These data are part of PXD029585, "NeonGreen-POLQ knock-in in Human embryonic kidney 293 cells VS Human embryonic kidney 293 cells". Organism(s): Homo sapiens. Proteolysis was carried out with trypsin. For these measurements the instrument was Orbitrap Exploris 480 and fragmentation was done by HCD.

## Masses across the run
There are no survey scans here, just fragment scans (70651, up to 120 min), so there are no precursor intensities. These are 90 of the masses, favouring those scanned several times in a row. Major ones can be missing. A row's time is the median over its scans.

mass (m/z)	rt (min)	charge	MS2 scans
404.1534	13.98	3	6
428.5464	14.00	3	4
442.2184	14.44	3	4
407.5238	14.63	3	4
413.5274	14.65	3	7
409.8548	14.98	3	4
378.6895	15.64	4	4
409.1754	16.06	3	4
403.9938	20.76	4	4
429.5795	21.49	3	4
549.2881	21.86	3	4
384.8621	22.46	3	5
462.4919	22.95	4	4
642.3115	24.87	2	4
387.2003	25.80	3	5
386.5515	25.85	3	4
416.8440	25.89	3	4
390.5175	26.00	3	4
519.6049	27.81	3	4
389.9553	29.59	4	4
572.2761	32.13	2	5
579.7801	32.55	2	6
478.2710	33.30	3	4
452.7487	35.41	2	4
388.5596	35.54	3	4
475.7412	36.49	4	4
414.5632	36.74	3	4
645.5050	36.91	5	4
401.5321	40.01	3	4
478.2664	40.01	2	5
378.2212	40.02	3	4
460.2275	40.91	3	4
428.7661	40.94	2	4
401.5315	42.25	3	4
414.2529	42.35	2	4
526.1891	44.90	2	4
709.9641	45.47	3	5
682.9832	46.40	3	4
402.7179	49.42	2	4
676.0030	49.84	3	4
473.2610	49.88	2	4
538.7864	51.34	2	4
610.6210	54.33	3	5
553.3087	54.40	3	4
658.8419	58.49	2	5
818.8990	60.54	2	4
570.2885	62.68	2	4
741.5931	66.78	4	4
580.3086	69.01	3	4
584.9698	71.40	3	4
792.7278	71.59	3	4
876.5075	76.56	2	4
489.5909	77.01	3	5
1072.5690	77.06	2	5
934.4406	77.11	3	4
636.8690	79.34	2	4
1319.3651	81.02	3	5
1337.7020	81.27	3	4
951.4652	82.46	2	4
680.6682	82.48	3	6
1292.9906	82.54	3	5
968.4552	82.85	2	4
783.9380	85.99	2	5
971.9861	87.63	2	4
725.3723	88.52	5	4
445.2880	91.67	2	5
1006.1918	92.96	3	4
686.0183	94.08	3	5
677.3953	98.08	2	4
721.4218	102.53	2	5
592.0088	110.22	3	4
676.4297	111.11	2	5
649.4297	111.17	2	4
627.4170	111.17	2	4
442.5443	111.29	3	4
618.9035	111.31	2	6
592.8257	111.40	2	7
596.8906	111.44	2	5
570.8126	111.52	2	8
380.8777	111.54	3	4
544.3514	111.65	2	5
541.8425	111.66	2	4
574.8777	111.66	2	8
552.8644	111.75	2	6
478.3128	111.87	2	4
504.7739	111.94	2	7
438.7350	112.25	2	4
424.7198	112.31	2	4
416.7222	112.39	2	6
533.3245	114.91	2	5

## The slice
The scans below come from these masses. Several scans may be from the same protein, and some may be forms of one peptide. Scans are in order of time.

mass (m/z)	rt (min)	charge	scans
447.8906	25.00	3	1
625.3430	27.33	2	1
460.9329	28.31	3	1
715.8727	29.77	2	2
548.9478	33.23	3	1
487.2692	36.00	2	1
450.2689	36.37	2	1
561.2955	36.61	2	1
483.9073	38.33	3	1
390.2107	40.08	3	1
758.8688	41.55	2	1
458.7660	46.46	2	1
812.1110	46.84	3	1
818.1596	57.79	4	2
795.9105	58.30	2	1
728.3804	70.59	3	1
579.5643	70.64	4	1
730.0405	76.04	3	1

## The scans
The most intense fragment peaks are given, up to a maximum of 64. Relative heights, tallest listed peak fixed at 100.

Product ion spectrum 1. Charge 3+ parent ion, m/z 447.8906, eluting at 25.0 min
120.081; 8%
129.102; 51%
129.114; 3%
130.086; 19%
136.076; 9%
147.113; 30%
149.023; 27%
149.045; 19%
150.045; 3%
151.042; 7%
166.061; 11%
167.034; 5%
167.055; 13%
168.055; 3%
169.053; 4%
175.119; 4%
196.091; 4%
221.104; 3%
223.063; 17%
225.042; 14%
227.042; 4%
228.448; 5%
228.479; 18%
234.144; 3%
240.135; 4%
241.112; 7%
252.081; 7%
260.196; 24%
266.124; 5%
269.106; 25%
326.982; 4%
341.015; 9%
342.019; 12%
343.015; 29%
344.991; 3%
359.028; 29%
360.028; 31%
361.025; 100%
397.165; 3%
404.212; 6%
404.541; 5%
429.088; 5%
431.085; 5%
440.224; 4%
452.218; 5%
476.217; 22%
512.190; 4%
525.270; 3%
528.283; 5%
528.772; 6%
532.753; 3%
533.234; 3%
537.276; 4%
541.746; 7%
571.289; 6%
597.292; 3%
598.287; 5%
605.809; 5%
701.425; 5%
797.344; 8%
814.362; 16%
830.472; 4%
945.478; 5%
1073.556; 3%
Ion assignments: {"y1-H2O": 129.102, "immonium R": 129.114, "y1-NH3": 130.086, "y1": 147.113, "a2": 241.112, "y2": 260.196, "b2": 269.106, "b3": 397.165, "y10 3+": 404.212, "b4": 512.190, "y9-H2O 2+": 528.283, "y9-NH3 2+": 528.772, "y9 2+": 537.276, "y10-NH3 2+": 597.292, "b10 2+": 598.287, "y10 2+": 605.809, "y6": 701.425, "y7": 830.472, "y9": 1073.556}
Putative peptide: MHQDEGLRDLK, probability 99%

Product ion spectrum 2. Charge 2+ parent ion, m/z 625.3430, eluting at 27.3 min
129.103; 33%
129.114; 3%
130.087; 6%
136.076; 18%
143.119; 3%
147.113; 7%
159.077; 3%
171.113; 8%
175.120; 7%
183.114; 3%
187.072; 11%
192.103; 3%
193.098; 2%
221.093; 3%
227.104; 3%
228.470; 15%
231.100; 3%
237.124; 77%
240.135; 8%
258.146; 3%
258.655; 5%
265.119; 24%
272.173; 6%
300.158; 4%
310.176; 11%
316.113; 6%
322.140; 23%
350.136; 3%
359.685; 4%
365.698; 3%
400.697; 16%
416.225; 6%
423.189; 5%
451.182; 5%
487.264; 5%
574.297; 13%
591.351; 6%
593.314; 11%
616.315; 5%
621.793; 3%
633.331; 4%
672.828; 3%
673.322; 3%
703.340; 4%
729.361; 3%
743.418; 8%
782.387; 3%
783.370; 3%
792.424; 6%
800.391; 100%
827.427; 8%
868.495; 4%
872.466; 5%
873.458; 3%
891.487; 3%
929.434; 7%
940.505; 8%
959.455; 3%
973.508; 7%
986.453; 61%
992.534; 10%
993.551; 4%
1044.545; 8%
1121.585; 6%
Ion assignments: {"y1-H2O": 129.103, "y1-NH3": 130.087, "immonium Y": 136.076, "y1": 147.113, "b2-H2O": 240.135, "b2": 258.146, "y2": 310.176, "y5": 591.351, "y7": 792.424, "b8": 827.427, "y8": 891.487, "b9": 940.505, "y9": 992.534, "y10": 1121.585}
Putative peptide: KETVNSPAIYK, probability 99%
Likely co-fragmented peptide: TYGEPESAGPSR (2+), giving y1 175.120, b2 265.119, b3 322.140, y4 416.225, b4 451.182, y5 487.264, y6 574.297, y7 703.340, y8 800.391, y9 929.434, y10 986.453

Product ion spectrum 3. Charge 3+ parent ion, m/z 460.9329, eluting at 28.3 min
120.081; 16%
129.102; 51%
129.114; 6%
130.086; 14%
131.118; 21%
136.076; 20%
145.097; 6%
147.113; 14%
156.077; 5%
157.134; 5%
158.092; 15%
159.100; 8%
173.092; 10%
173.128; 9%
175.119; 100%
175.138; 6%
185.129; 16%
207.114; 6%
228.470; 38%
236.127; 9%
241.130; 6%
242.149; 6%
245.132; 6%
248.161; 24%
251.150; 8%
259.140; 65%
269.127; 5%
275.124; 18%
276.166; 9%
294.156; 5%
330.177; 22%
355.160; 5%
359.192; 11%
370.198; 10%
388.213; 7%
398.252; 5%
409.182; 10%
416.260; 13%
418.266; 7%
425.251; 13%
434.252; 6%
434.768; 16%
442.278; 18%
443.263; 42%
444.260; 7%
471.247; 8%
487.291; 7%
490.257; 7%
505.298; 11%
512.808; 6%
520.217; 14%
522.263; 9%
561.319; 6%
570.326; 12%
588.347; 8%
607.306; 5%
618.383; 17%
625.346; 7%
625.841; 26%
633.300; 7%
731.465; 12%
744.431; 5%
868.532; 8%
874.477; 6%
Ion assignments: {"y1-H2O": 129.102, "y1-NH3": 130.086, "y1": 147.113, "b2": 242.149, "y2": 248.161, "int. GVH": 294.156, "y3-H2O": 359.192, "int. DGVH": 409.182, "y7 2+": 434.768, "y4-H2O": 487.291, "y4": 505.298, "y9 2+": 512.808, "y10-H2O 2+": 561.319, "y10 2+": 570.326, "y5": 618.383, "y11-H2O 2+": 625.346, "y11-NH3 2+": 625.841, "b6-NH3": 633.300, "y6": 731.465, "y7": 868.532}
Putative peptide: LQDGVHIIKETK, probability 99%

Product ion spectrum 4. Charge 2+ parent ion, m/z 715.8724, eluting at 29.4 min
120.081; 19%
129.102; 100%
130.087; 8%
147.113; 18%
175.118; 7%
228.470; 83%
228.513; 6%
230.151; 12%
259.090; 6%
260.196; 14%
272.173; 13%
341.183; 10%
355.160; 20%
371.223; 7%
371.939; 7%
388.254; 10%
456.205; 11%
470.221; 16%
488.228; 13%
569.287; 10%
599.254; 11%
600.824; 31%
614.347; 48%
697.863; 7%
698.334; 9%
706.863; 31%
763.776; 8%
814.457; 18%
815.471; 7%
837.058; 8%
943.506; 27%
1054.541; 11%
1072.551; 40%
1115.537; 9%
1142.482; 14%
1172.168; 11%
Ion assignments: {"y1-H2O": 129.102, "y1-NH3": 130.087, "y1": 147.113, "int. TK": 230.151, "int. EE": 259.090, "y2": 260.196, "b3-H2O": 341.183, "int. PEQ": 355.160, "y3-NH3": 371.223, "y3": 388.254, "int. TPEQ": 456.205, "b4-H2O": 470.221, "b4": 488.228, "y10 2+": 600.824, "y5": 614.347, "b6-H2O": 698.334, "parent-H2O 2+": 706.863, "y7": 814.457, "y8": 943.506, "y9-H2O": 1054.541, "y9": 1072.551}
Putative peptide: ETKEEVTPEQLK, probability 99%

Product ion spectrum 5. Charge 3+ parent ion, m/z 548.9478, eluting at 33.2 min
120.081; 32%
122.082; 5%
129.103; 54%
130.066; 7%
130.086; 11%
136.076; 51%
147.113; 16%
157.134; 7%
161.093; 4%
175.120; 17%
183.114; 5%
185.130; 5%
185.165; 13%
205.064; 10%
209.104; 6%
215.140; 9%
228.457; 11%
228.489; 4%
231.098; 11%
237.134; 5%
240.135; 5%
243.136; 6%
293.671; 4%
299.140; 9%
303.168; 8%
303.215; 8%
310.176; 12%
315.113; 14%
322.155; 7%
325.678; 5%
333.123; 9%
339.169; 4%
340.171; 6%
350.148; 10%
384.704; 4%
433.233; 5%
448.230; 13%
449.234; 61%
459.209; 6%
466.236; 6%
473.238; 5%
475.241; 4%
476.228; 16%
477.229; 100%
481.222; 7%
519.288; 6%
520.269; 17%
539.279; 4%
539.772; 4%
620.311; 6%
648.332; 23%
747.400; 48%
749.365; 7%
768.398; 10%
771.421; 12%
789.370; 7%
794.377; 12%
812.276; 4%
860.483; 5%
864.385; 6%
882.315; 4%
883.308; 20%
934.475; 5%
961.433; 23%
Ion assignments: {"immonium F": 120.081, "y1-H2O": 129.103, "y1-NH3": 130.086, "immonium Y": 136.076, "y1": 147.113, "b2-NH3": 183.114, "y2": 310.176, "y3": 473.238, "y7 2+": 481.222, "y4": 620.311, "y5": 749.365, "y6": 864.385, "y7": 961.433}
Putative peptide: KALEKNPDEFYYK, probability 99%

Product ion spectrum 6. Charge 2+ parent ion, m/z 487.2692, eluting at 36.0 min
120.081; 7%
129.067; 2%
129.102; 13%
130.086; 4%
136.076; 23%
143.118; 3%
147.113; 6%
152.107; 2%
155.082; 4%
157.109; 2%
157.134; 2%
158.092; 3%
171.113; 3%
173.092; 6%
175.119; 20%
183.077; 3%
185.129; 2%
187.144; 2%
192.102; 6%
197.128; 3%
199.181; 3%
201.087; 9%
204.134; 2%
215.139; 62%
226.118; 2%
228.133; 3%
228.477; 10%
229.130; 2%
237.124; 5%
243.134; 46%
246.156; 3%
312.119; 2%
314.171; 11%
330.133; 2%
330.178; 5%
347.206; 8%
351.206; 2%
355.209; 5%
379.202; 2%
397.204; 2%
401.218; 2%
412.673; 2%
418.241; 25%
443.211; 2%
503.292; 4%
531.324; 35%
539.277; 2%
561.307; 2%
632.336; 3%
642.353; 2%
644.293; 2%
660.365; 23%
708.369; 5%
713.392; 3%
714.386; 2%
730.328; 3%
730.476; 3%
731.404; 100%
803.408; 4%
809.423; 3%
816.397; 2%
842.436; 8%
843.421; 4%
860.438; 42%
Ion assignments: {"int. AT-H2O": 155.082, "y1-H2O": 157.109, "int. LA-CO": 157.134, "y1-NH3": 158.092, "int. AT": 173.092, "y1": 175.119, "int. EA-H2O": 183.077, "int. LA": 185.129, "int. EA": 201.087, "a2": 215.139, "y2-NH3": 229.130, "b2": 243.134, "y2": 246.156, "b3": 314.171, "y3-NH3": 330.178, "y3": 347.206, "y4-NH3": 401.218, "y4": 418.241, "b4": 443.211, "y5": 531.324, "y6-H2O": 642.353, "y6": 660.365, "y7-H2O": 713.392, "y7": 731.404, "y8-H2O": 842.436, "y8-NH3": 843.421, "y8": 860.438}
Putative peptide: LEAELATAR, probability 99%

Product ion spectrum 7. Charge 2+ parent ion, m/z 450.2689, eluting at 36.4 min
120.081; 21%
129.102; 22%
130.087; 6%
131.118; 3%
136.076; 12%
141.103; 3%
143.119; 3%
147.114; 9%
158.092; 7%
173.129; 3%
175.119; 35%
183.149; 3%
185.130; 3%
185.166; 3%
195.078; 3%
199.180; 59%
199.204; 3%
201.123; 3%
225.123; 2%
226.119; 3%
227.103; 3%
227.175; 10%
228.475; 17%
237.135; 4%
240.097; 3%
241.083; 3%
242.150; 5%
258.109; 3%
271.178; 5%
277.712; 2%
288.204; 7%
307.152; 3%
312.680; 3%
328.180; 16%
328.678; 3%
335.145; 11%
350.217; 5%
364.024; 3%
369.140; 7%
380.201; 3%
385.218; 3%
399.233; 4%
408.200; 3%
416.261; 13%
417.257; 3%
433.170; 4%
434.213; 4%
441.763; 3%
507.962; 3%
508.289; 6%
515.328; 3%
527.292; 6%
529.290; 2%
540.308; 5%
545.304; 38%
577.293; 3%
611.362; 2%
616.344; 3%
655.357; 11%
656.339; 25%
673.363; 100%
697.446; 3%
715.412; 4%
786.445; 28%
Ion assignments: {"y1-NH3": 158.092, "y1": 175.119, "a2": 199.180, "b2": 227.175, "int. QE-H2O": 240.097, "int. LQ": 242.150, "int. QE": 258.109, "y2-NH3": 271.178, "y2": 288.204, "y5-H2O 2+": 328.180, "y6-NH3 2+": 385.218, "y3-NH3": 399.233, "y3": 416.261, "y4-H2O": 527.292, "y4": 545.304, "y5-H2O": 655.357, "y5-NH3": 656.339, "y5": 673.363, "y6": 786.445}
Putative peptide: LLQEQLR, probability 80% / LIQEQLR, probability 15%

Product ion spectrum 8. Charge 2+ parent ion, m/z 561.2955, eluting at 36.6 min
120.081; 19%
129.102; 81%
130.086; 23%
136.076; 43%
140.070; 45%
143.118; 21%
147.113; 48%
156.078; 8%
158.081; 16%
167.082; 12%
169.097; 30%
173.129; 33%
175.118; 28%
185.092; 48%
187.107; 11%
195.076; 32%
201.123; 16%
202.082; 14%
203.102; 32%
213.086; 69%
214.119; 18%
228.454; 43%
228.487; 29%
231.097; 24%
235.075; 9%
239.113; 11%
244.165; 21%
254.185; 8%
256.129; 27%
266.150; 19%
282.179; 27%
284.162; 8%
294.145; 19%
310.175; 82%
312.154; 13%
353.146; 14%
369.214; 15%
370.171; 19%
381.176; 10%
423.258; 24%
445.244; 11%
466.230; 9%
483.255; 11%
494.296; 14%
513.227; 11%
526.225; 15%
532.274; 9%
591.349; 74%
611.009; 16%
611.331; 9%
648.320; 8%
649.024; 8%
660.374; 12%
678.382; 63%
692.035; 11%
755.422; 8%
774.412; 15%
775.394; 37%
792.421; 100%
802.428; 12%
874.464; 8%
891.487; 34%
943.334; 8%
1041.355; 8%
Compared with scan 2, this peptide measures about 128.10 Da lighter. The peaks in common include that scan's y1, y2, y5, y7 and y8.
Ion assignments: {"y1-H2O": 129.102, "y1-NH3": 130.086, "immonium Y": 136.076, "y1": 147.113, "int. SP-H2O": 167.082, "int. PA": 169.097, "int. TV-CO": 173.129, "int. SP": 185.092, "int. TV": 201.123, "int. NS": 202.082, "a2": 203.102, "b2-H2O": 213.086, "int. VN": 214.119, "b2": 231.097, "int. SPA": 256.129, "int. PAI": 282.179, "y2": 310.175, "b3-H2O": 312.154, "int. SPAI": 369.214, "int. NSPA": 370.171, "y3": 423.258, "int. PAIY": 445.244, "y4": 494.296, "b5-H2O": 513.227, "y5": 591.349, "y6-H2O": 660.374, "y6": 678.382, "y7-H2O": 774.412, "y7-NH3": 775.394, "y7": 792.421, "y8-NH3": 874.464, "y8": 891.487}
Putative peptide: ETVNSPAIYK, probability 99%

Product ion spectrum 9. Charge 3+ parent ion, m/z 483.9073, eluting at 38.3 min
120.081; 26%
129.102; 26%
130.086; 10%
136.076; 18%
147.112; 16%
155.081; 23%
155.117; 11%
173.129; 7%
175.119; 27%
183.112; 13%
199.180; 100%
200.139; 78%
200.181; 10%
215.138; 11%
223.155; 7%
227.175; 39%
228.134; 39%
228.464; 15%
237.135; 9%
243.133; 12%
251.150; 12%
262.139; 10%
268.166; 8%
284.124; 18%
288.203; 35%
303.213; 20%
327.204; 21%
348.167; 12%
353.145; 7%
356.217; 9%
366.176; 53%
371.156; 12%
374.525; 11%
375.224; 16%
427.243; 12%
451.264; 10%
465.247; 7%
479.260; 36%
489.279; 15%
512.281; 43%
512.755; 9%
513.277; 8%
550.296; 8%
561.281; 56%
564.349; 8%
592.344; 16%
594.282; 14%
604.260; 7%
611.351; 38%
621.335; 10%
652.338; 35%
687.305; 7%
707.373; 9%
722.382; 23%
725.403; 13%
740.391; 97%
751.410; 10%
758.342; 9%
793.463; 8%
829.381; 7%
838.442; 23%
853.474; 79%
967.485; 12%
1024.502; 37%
Ion assignments: {"immonium F": 120.081, "y1": 175.119, "y2": 288.203, "y4": 550.296, "y5": 621.335, "b6": 687.305, "b7": 758.342, "b8": 829.381}
Putative peptide: SQERGEAAAFDLR, probability 90%
Likely co-fragmented peptide: NLVPGESVYGEKR (3+), giving b2 228.134, y2 303.213, b3 327.204, y4 489.279, y5 652.338, y6 751.410, y7 838.442, y8 967.485, y9 1024.502

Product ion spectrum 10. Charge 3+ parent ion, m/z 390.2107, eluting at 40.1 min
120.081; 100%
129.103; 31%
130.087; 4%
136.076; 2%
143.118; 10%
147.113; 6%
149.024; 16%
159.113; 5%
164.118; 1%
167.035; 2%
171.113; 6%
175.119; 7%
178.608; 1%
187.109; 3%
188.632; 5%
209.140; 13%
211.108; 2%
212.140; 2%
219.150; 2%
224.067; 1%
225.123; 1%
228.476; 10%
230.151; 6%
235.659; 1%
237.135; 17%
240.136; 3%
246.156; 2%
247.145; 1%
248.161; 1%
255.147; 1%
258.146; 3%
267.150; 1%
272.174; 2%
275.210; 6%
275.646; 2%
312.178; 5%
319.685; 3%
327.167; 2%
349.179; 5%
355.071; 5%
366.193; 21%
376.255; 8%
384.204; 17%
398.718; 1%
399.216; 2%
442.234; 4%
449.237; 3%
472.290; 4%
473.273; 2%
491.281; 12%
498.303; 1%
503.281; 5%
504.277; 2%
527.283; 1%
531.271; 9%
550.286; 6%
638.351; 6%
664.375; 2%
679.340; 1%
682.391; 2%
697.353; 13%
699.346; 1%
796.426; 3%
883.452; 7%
Ion assignments: {"immonium F": 120.081, "y1-H2O": 129.103, "y1-NH3": 130.087, "y1": 147.113, "y3 2+": 188.632, "a2": 209.140, "int. TK-H2O": 212.140, "int. VF-CO": 219.150, "int. TK": 230.151, "b2": 237.135, "int. VF": 247.145, "y2": 275.210, "y5 2+": 319.685, "b3-H2O": 366.193, "y3": 376.255, "b3": 384.204, "y4-H2O": 473.273, "y4": 491.281, "a4": 503.281, "b4": 531.271, "y5": 638.351}
Putative peptide: HVFFFDTKK, probability 99%
Likely co-fragmented peptide: LGLSVFTHHR (3+), giving b2 171.113, y1 175.119, y2 312.178, y3 449.237, y4 550.286, y5 697.353, y6 796.426, y7 883.452

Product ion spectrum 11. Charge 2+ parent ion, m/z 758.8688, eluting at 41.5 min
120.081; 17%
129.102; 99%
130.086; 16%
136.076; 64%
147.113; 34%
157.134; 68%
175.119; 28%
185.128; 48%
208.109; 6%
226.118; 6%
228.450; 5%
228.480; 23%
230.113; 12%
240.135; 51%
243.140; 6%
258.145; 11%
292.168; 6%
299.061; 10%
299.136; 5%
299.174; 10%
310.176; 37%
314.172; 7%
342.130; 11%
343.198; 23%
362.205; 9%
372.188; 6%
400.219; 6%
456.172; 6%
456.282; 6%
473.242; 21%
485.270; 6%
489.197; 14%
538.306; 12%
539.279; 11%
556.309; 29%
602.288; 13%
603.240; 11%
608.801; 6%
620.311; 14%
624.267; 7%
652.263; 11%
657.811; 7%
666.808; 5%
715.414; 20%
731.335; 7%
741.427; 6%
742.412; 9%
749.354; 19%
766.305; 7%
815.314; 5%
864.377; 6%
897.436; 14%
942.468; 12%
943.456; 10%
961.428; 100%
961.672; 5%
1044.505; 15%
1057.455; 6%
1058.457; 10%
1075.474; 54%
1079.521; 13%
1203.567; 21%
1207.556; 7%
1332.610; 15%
Relative to scan 5, this peptide measures about 128.10 Da lighter. Shared peaks include scan 5's y1, y2, y3, y4, y5, y6 and y7.
Ion assignments: {"immonium F": 120.081, "y1-H2O": 129.102, "y1-NH3": 130.086, "immonium Y": 136.076, "y1": 147.113, "a2": 157.134, "b2": 185.128, "int. EK-H2O": 240.135, "int. EK": 258.145, "y2-H2O": 292.168, "y2": 310.176, "b3": 314.172, "int. PDE": 342.130, "int. EKN": 372.188, "int. NPDE": 456.172, "y3": 473.242, "int. LEKN": 485.270, "int. PDEF": 489.197, "b5-H2O": 538.306, "b5-NH3": 539.279, "b5": 556.309, "y9 2+": 602.288, "y4": 620.311, "int. PDEFY": 652.263, "y10-H2O 2+": 657.811, "y10 2+": 666.808, "y5-H2O": 731.335, "y5": 749.354, "y6": 864.377, "b8": 897.436, "y7": 961.428, "b9": 1044.505, "y8-H2O": 1057.455, "y8-NH3": 1058.457, "y8": 1075.474, "y9": 1203.567, "b10": 1207.556, "y10": 1332.610}
Putative peptide: ALEKNPDEFYYK, probability 99%

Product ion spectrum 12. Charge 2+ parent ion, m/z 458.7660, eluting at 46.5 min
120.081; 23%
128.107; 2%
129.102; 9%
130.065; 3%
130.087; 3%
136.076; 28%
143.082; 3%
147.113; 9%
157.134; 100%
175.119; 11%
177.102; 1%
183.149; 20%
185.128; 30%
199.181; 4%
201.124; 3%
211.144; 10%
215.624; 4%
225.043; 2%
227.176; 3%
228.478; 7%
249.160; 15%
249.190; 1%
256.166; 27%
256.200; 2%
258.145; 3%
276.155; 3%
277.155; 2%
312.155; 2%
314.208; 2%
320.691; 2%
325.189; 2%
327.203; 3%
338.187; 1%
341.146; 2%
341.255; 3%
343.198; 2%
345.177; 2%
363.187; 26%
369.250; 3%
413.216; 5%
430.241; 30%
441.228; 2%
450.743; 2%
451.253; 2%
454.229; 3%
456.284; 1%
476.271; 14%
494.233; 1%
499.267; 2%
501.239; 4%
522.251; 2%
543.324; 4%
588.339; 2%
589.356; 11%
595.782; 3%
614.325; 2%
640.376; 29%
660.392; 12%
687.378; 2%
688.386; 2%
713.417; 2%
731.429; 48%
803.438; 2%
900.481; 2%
Ion assignments: {"immonium Y": 136.076, "y1": 175.119, "y4 2+": 215.624, "a2": 249.160, "b2": 277.155, "y6 2+": 320.691, "y4-NH3": 413.216, "y4": 430.241, "y5": 543.324, "y6": 640.376, "y7": 803.438}
Putative peptide: LYPLPSAR, probability 75%
Likely co-fragmented peptide: AIAALISEK (2+), giving y1 147.113, b2 185.128, b3 256.166, y2 276.155, b4 327.203, y3 363.187, y4 476.271, y5 589.356, y6 660.392, y7 731.429

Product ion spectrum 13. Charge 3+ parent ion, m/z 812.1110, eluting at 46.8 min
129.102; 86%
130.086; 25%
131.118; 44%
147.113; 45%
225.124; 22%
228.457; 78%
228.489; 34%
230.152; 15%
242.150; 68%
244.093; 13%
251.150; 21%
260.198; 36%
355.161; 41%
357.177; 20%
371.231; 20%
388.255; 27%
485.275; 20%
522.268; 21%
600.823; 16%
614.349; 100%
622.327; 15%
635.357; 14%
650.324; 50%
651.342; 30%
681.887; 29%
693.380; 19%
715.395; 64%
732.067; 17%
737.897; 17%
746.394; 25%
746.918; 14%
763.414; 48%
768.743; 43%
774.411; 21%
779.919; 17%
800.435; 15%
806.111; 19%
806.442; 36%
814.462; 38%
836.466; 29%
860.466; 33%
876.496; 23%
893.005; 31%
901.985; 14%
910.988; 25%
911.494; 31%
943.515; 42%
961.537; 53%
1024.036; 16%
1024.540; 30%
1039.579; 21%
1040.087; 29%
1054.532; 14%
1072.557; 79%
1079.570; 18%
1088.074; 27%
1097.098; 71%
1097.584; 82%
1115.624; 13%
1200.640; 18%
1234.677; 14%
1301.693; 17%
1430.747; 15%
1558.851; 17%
Relative to scan 4, this peptide measures about 1003.58 Da heavier. Recurring here: scan 4's y1, y2, y3, y5, y7, y8, y9 and y10 2+.
Ion assignments: {"y1-H2O": 129.102, "y1-NH3": 130.086, "y1": 147.113, "b2-NH3": 225.124, "int. TK": 230.152, "b2": 242.150, "int. QD": 244.093, "int. HI": 251.150, "y2": 260.198, "int. PEQ": 355.161, "b3": 357.177, "y3-NH3": 371.231, "y3": 388.255, "y10 2+": 600.823, "y5": 614.349, "a6": 622.327, "b6": 650.324, "y11 2+": 651.342, "b12 2+": 681.887, "y6": 715.395, "b13-NH3 2+": 737.897, "b7-NH3": 746.394, "b7": 763.414, "y20 3+": 774.411, "y13 2+": 779.919, "parent-H2O 3+": 806.111, "parent-NH3 3+": 806.442, "y7": 814.462, "y14 2+": 836.466, "b15 2+": 860.466, "b8": 876.496, "y15 2+": 893.005, "b16-H2O 2+": 901.985, "b16 2+": 910.988, "b16 2+ isotope": 911.494, "y8": 943.515, "y16 2+": 961.537, "b18 2+": 1024.036, "b18 2+ isotope": 1024.540, "y18 2+": 1039.579, "y18 2+ isotope": 1040.087, "y9-H2O": 1054.532, "y9": 1072.557, "b19-NH3 2+": 1079.570, "b19 2+": 1088.074, "y19 2+": 1097.098, "b10-H2O": 1115.624, "y10": 1200.640, "b11": 1234.677, "y11": 1301.693, "y12": 1430.747, "y13": 1558.851}
Putative peptide: LQDGVHIIKETKEEVTPEQLK, probability 99%

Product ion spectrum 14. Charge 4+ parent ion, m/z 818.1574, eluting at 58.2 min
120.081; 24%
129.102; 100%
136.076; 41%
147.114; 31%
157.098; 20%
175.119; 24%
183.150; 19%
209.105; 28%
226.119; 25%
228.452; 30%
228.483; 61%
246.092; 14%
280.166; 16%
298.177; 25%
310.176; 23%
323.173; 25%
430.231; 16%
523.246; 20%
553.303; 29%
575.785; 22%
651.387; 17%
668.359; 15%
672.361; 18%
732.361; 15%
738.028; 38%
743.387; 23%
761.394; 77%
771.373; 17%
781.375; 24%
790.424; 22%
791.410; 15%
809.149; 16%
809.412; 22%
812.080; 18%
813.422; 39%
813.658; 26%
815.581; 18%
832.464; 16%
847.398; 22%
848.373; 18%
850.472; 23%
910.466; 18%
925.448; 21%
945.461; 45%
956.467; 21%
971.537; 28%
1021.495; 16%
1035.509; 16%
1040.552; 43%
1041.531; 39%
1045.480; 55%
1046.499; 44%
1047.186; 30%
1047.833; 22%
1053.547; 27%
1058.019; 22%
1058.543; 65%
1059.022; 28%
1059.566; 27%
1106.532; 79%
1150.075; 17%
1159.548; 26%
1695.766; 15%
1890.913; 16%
Ion assignments: {"immonium F": 120.081, "y1-H2O": 129.102, "immonium Y": 136.076, "y1": 147.114, "b2": 209.105, "int. PQ": 226.119, "int. PVT-H2O": 280.166, "int. PVT": 298.177, "y2": 310.176, "int. PPQ": 323.173, "y9 2+": 523.246, "int. PPVTSA": 553.303, "y19 3+": 738.028, "b8-H2O": 743.387, "b8": 761.394, "parent-H2O 4+": 813.658, "y7": 847.398, "b18 2+": 910.466, "y16 2+": 945.461, "y26 3+": 956.467, "b10": 971.537, "b11-H2O": 1040.552, "y9": 1045.480, "y18 2+": 1058.019, "b11": 1058.543, "y19 2+": 1106.532, "y10": 1159.548}
Putative peptide: AHPPVTSAPLSPPQPNDLYKNPTSSSEFYK, probability 90%

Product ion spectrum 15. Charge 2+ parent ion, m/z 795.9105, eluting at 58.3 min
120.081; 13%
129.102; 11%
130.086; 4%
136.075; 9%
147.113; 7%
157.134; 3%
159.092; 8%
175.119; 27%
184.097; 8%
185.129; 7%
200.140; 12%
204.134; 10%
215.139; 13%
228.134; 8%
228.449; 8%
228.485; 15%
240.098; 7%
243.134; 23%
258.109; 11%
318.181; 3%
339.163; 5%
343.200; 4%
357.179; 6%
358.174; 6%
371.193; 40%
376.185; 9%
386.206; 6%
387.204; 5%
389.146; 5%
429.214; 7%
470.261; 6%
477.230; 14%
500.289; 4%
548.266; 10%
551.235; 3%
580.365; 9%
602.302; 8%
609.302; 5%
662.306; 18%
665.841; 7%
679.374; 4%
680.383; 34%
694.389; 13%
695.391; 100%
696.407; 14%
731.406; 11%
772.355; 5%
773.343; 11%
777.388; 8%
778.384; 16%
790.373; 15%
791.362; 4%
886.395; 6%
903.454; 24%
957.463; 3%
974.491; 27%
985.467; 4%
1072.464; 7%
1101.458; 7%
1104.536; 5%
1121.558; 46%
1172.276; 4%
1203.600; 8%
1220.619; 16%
Ion assignments: {"immonium F": 120.081, "y1-H2O": 129.102, "y1-NH3": 130.086, "y1": 147.113, "int. AL-CO": 157.134, "int. AL": 185.129, "int. QV-CO": 200.140, "y2": 204.134, "a2": 215.139, "int. QV": 228.134, "int. EQ-H2O": 240.098, "b2": 243.134, "int. EQ": 258.109, "int. VFA": 318.181, "a3": 343.200, "int. EQV": 357.179, "y4-H2O": 358.174, "b3": 371.193, "y4": 376.185, "b4": 470.261, "y5": 477.230, "y6": 548.266, "y12-NH3 2+": 602.302, "y7": 662.306, "y13-H2O 2+": 665.841, "y8-H2O": 772.355, "y8-NH3": 773.343, "y8": 790.373, "y9": 903.454, "y10-NH3": 957.463, "y10": 974.491, "y11-NH3": 1104.536, "y11": 1121.558, "y12-NH3": 1203.600, "y12": 1220.619}
Putative peptide: IEQVFALQNATGDGK, probability 99%

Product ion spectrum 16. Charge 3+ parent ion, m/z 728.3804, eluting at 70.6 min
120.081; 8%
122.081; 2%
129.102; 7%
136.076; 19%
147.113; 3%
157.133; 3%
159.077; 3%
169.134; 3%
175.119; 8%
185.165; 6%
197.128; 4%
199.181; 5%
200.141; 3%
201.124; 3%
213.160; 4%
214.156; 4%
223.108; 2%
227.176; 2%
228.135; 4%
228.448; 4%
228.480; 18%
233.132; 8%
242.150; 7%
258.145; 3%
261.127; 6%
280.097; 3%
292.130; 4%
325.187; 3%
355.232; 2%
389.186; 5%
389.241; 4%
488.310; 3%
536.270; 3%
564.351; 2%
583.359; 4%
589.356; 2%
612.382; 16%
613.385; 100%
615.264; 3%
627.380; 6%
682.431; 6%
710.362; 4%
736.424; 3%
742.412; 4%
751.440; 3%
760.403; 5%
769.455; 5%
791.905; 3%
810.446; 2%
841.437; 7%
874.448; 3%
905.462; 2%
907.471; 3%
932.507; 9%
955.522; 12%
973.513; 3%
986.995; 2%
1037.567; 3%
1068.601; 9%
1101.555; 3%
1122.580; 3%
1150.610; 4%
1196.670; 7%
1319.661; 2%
Ion assignments: {"immonium F": 120.081, "y1-H2O": 129.102, "immonium Y": 136.076, "y1": 147.113, "y2-H2O": 258.145, "y3": 389.241, "y4": 488.310, "b5": 583.359, "y5": 589.356, "b6": 682.431, "y6": 736.424, "b7-H2O": 751.440, "b7": 769.455, "y15-NH3 2+": 905.462, "b8": 932.507, "y9": 1122.580, "b11": 1319.661}
Putative peptide: ARELLVSYEEEQFTVLEK, probability 99%

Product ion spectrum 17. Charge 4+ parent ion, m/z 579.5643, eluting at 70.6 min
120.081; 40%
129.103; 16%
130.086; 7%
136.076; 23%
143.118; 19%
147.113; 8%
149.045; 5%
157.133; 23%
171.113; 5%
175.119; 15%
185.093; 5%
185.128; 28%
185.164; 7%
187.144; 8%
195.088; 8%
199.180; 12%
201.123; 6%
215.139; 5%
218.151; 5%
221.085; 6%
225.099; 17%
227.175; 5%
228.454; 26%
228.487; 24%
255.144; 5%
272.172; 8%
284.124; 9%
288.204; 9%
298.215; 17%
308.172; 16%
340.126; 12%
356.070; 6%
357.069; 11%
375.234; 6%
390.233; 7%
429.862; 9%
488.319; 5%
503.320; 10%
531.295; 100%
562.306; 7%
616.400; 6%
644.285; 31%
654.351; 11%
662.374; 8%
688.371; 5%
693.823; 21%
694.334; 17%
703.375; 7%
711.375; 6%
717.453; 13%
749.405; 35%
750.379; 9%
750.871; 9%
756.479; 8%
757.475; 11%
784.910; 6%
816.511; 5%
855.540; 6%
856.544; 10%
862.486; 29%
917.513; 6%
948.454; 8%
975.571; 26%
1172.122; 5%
Ion assignments: {"y1-H2O": 129.103, "y1-NH3": 130.086, "y1": 147.113, "y2-NH3": 201.123, "y2": 218.151, "b2": 225.099, "b3": 340.126, "y4": 390.233, "b11 3+": 429.862, "y5": 503.320, "y6": 616.400, "b11 2+": 644.285, "b12 2+": 693.823, "y7": 717.453, "b13 2+": 750.379, "y8": 816.511}
Putative peptide: SHDPEEAIRHDVIVTIITAAK, probability 99%
Likely co-fragmented peptide: ALLLSSVLSEK (2+), giving b2 185.128, b3 298.215, y6 662.374, y7 749.405, y8 862.486, y9 975.571

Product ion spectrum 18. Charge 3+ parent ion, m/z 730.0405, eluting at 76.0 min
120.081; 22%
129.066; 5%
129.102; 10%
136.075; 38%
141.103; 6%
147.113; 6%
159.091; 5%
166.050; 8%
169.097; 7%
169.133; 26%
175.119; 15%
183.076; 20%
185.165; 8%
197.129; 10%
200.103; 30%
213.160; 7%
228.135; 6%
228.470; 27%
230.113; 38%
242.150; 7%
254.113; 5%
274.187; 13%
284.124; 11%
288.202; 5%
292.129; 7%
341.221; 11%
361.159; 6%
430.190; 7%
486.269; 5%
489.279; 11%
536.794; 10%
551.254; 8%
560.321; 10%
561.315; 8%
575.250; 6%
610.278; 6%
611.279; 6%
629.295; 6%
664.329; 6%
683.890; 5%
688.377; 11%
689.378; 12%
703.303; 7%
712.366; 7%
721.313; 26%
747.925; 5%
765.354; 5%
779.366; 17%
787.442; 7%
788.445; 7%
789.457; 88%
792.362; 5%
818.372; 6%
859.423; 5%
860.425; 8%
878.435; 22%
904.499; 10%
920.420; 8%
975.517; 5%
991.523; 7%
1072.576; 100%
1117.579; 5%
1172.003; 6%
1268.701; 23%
Ion assignments: {"immonium F": 120.081, "immonium Y": 136.075, "int. PA-CO": 141.103, "int. PA": 169.097, "int. PV-CO": 169.133, "y1": 175.119, "b2-NH3": 183.076, "int. IV-CO": 185.165, "int. PV": 197.129, "b2": 200.103, "int. IV": 213.160, "int. PAD": 284.124, "int. YQ": 292.129, "int. PSSAS": 430.190, "y10 2+": 536.794, "b7-H2O": 611.279, "b7": 629.295, "y7": 789.457, "b8": 792.362, "y8": 904.499, "b9": 920.420, "y9": 975.517, "y10": 1072.576, "y12": 1268.701}
Putative peptide: AQPSSASYQPVPADPFAIVSR, probability 90%

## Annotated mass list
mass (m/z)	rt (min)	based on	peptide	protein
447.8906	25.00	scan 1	MHQDEGLRDLK	AMOT
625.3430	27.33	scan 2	KETVNSPAIYK	UTP11
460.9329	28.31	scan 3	LQDGVHIIKETK	UTP11
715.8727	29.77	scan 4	ETKEEVTPEQLK	UTP11
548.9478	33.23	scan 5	KALEKNPDEFYYK	UTP11
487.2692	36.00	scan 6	LEAELATAR	AMOT
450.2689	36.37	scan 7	LLQEQLR (I or L uncertain)	AMOT (or a close relative)
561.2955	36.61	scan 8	ETVNSPAIYK	UTP11
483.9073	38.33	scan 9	SQERGEAAAFDLR	DHRS13
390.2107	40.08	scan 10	HVFFFDTKK	UTP11
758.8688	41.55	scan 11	ALEKNPDEFYYK	UTP11
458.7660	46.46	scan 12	LYPLPSAR (uncertain)	DNAJB14, if the peptide is right
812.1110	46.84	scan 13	LQDGVHIIKETKEEVTPEQLK	UTP11
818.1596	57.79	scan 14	AHPPVTSAPLSPPQPNDLYKNPTSSSEFYK	AMOT
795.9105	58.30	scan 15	IEQVFALQNATGDGK	NSD3
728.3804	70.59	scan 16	ARELLVSYEEEQFTVLEK	LAS1L
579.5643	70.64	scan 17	SHDPEEAIRHDVIVTIITAAK	PDS5A
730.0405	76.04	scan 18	AQPSSASYQPVPADPFAIVSR	AMOT

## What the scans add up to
- Scans 1, 6, 7, 14 and 18: 5 peptides of Angiomotin (AMOT, Q4VCS5). These scans cover residues 18-24, 157-167, 190-219, 413-433 and 554-562 of its 1084 residues. 1 of the peptides could also come from a close relative.
- Scans 2, 3, 4, 5, 8, 10, 11 and 13: 8 peptides of Probable U3 small nucleolar RNA-associated protein 11 (UTP11, Q9Y3A2). These scans cover residues 57-69, 75-95, 136-144 and 236-246 of its 253 residues.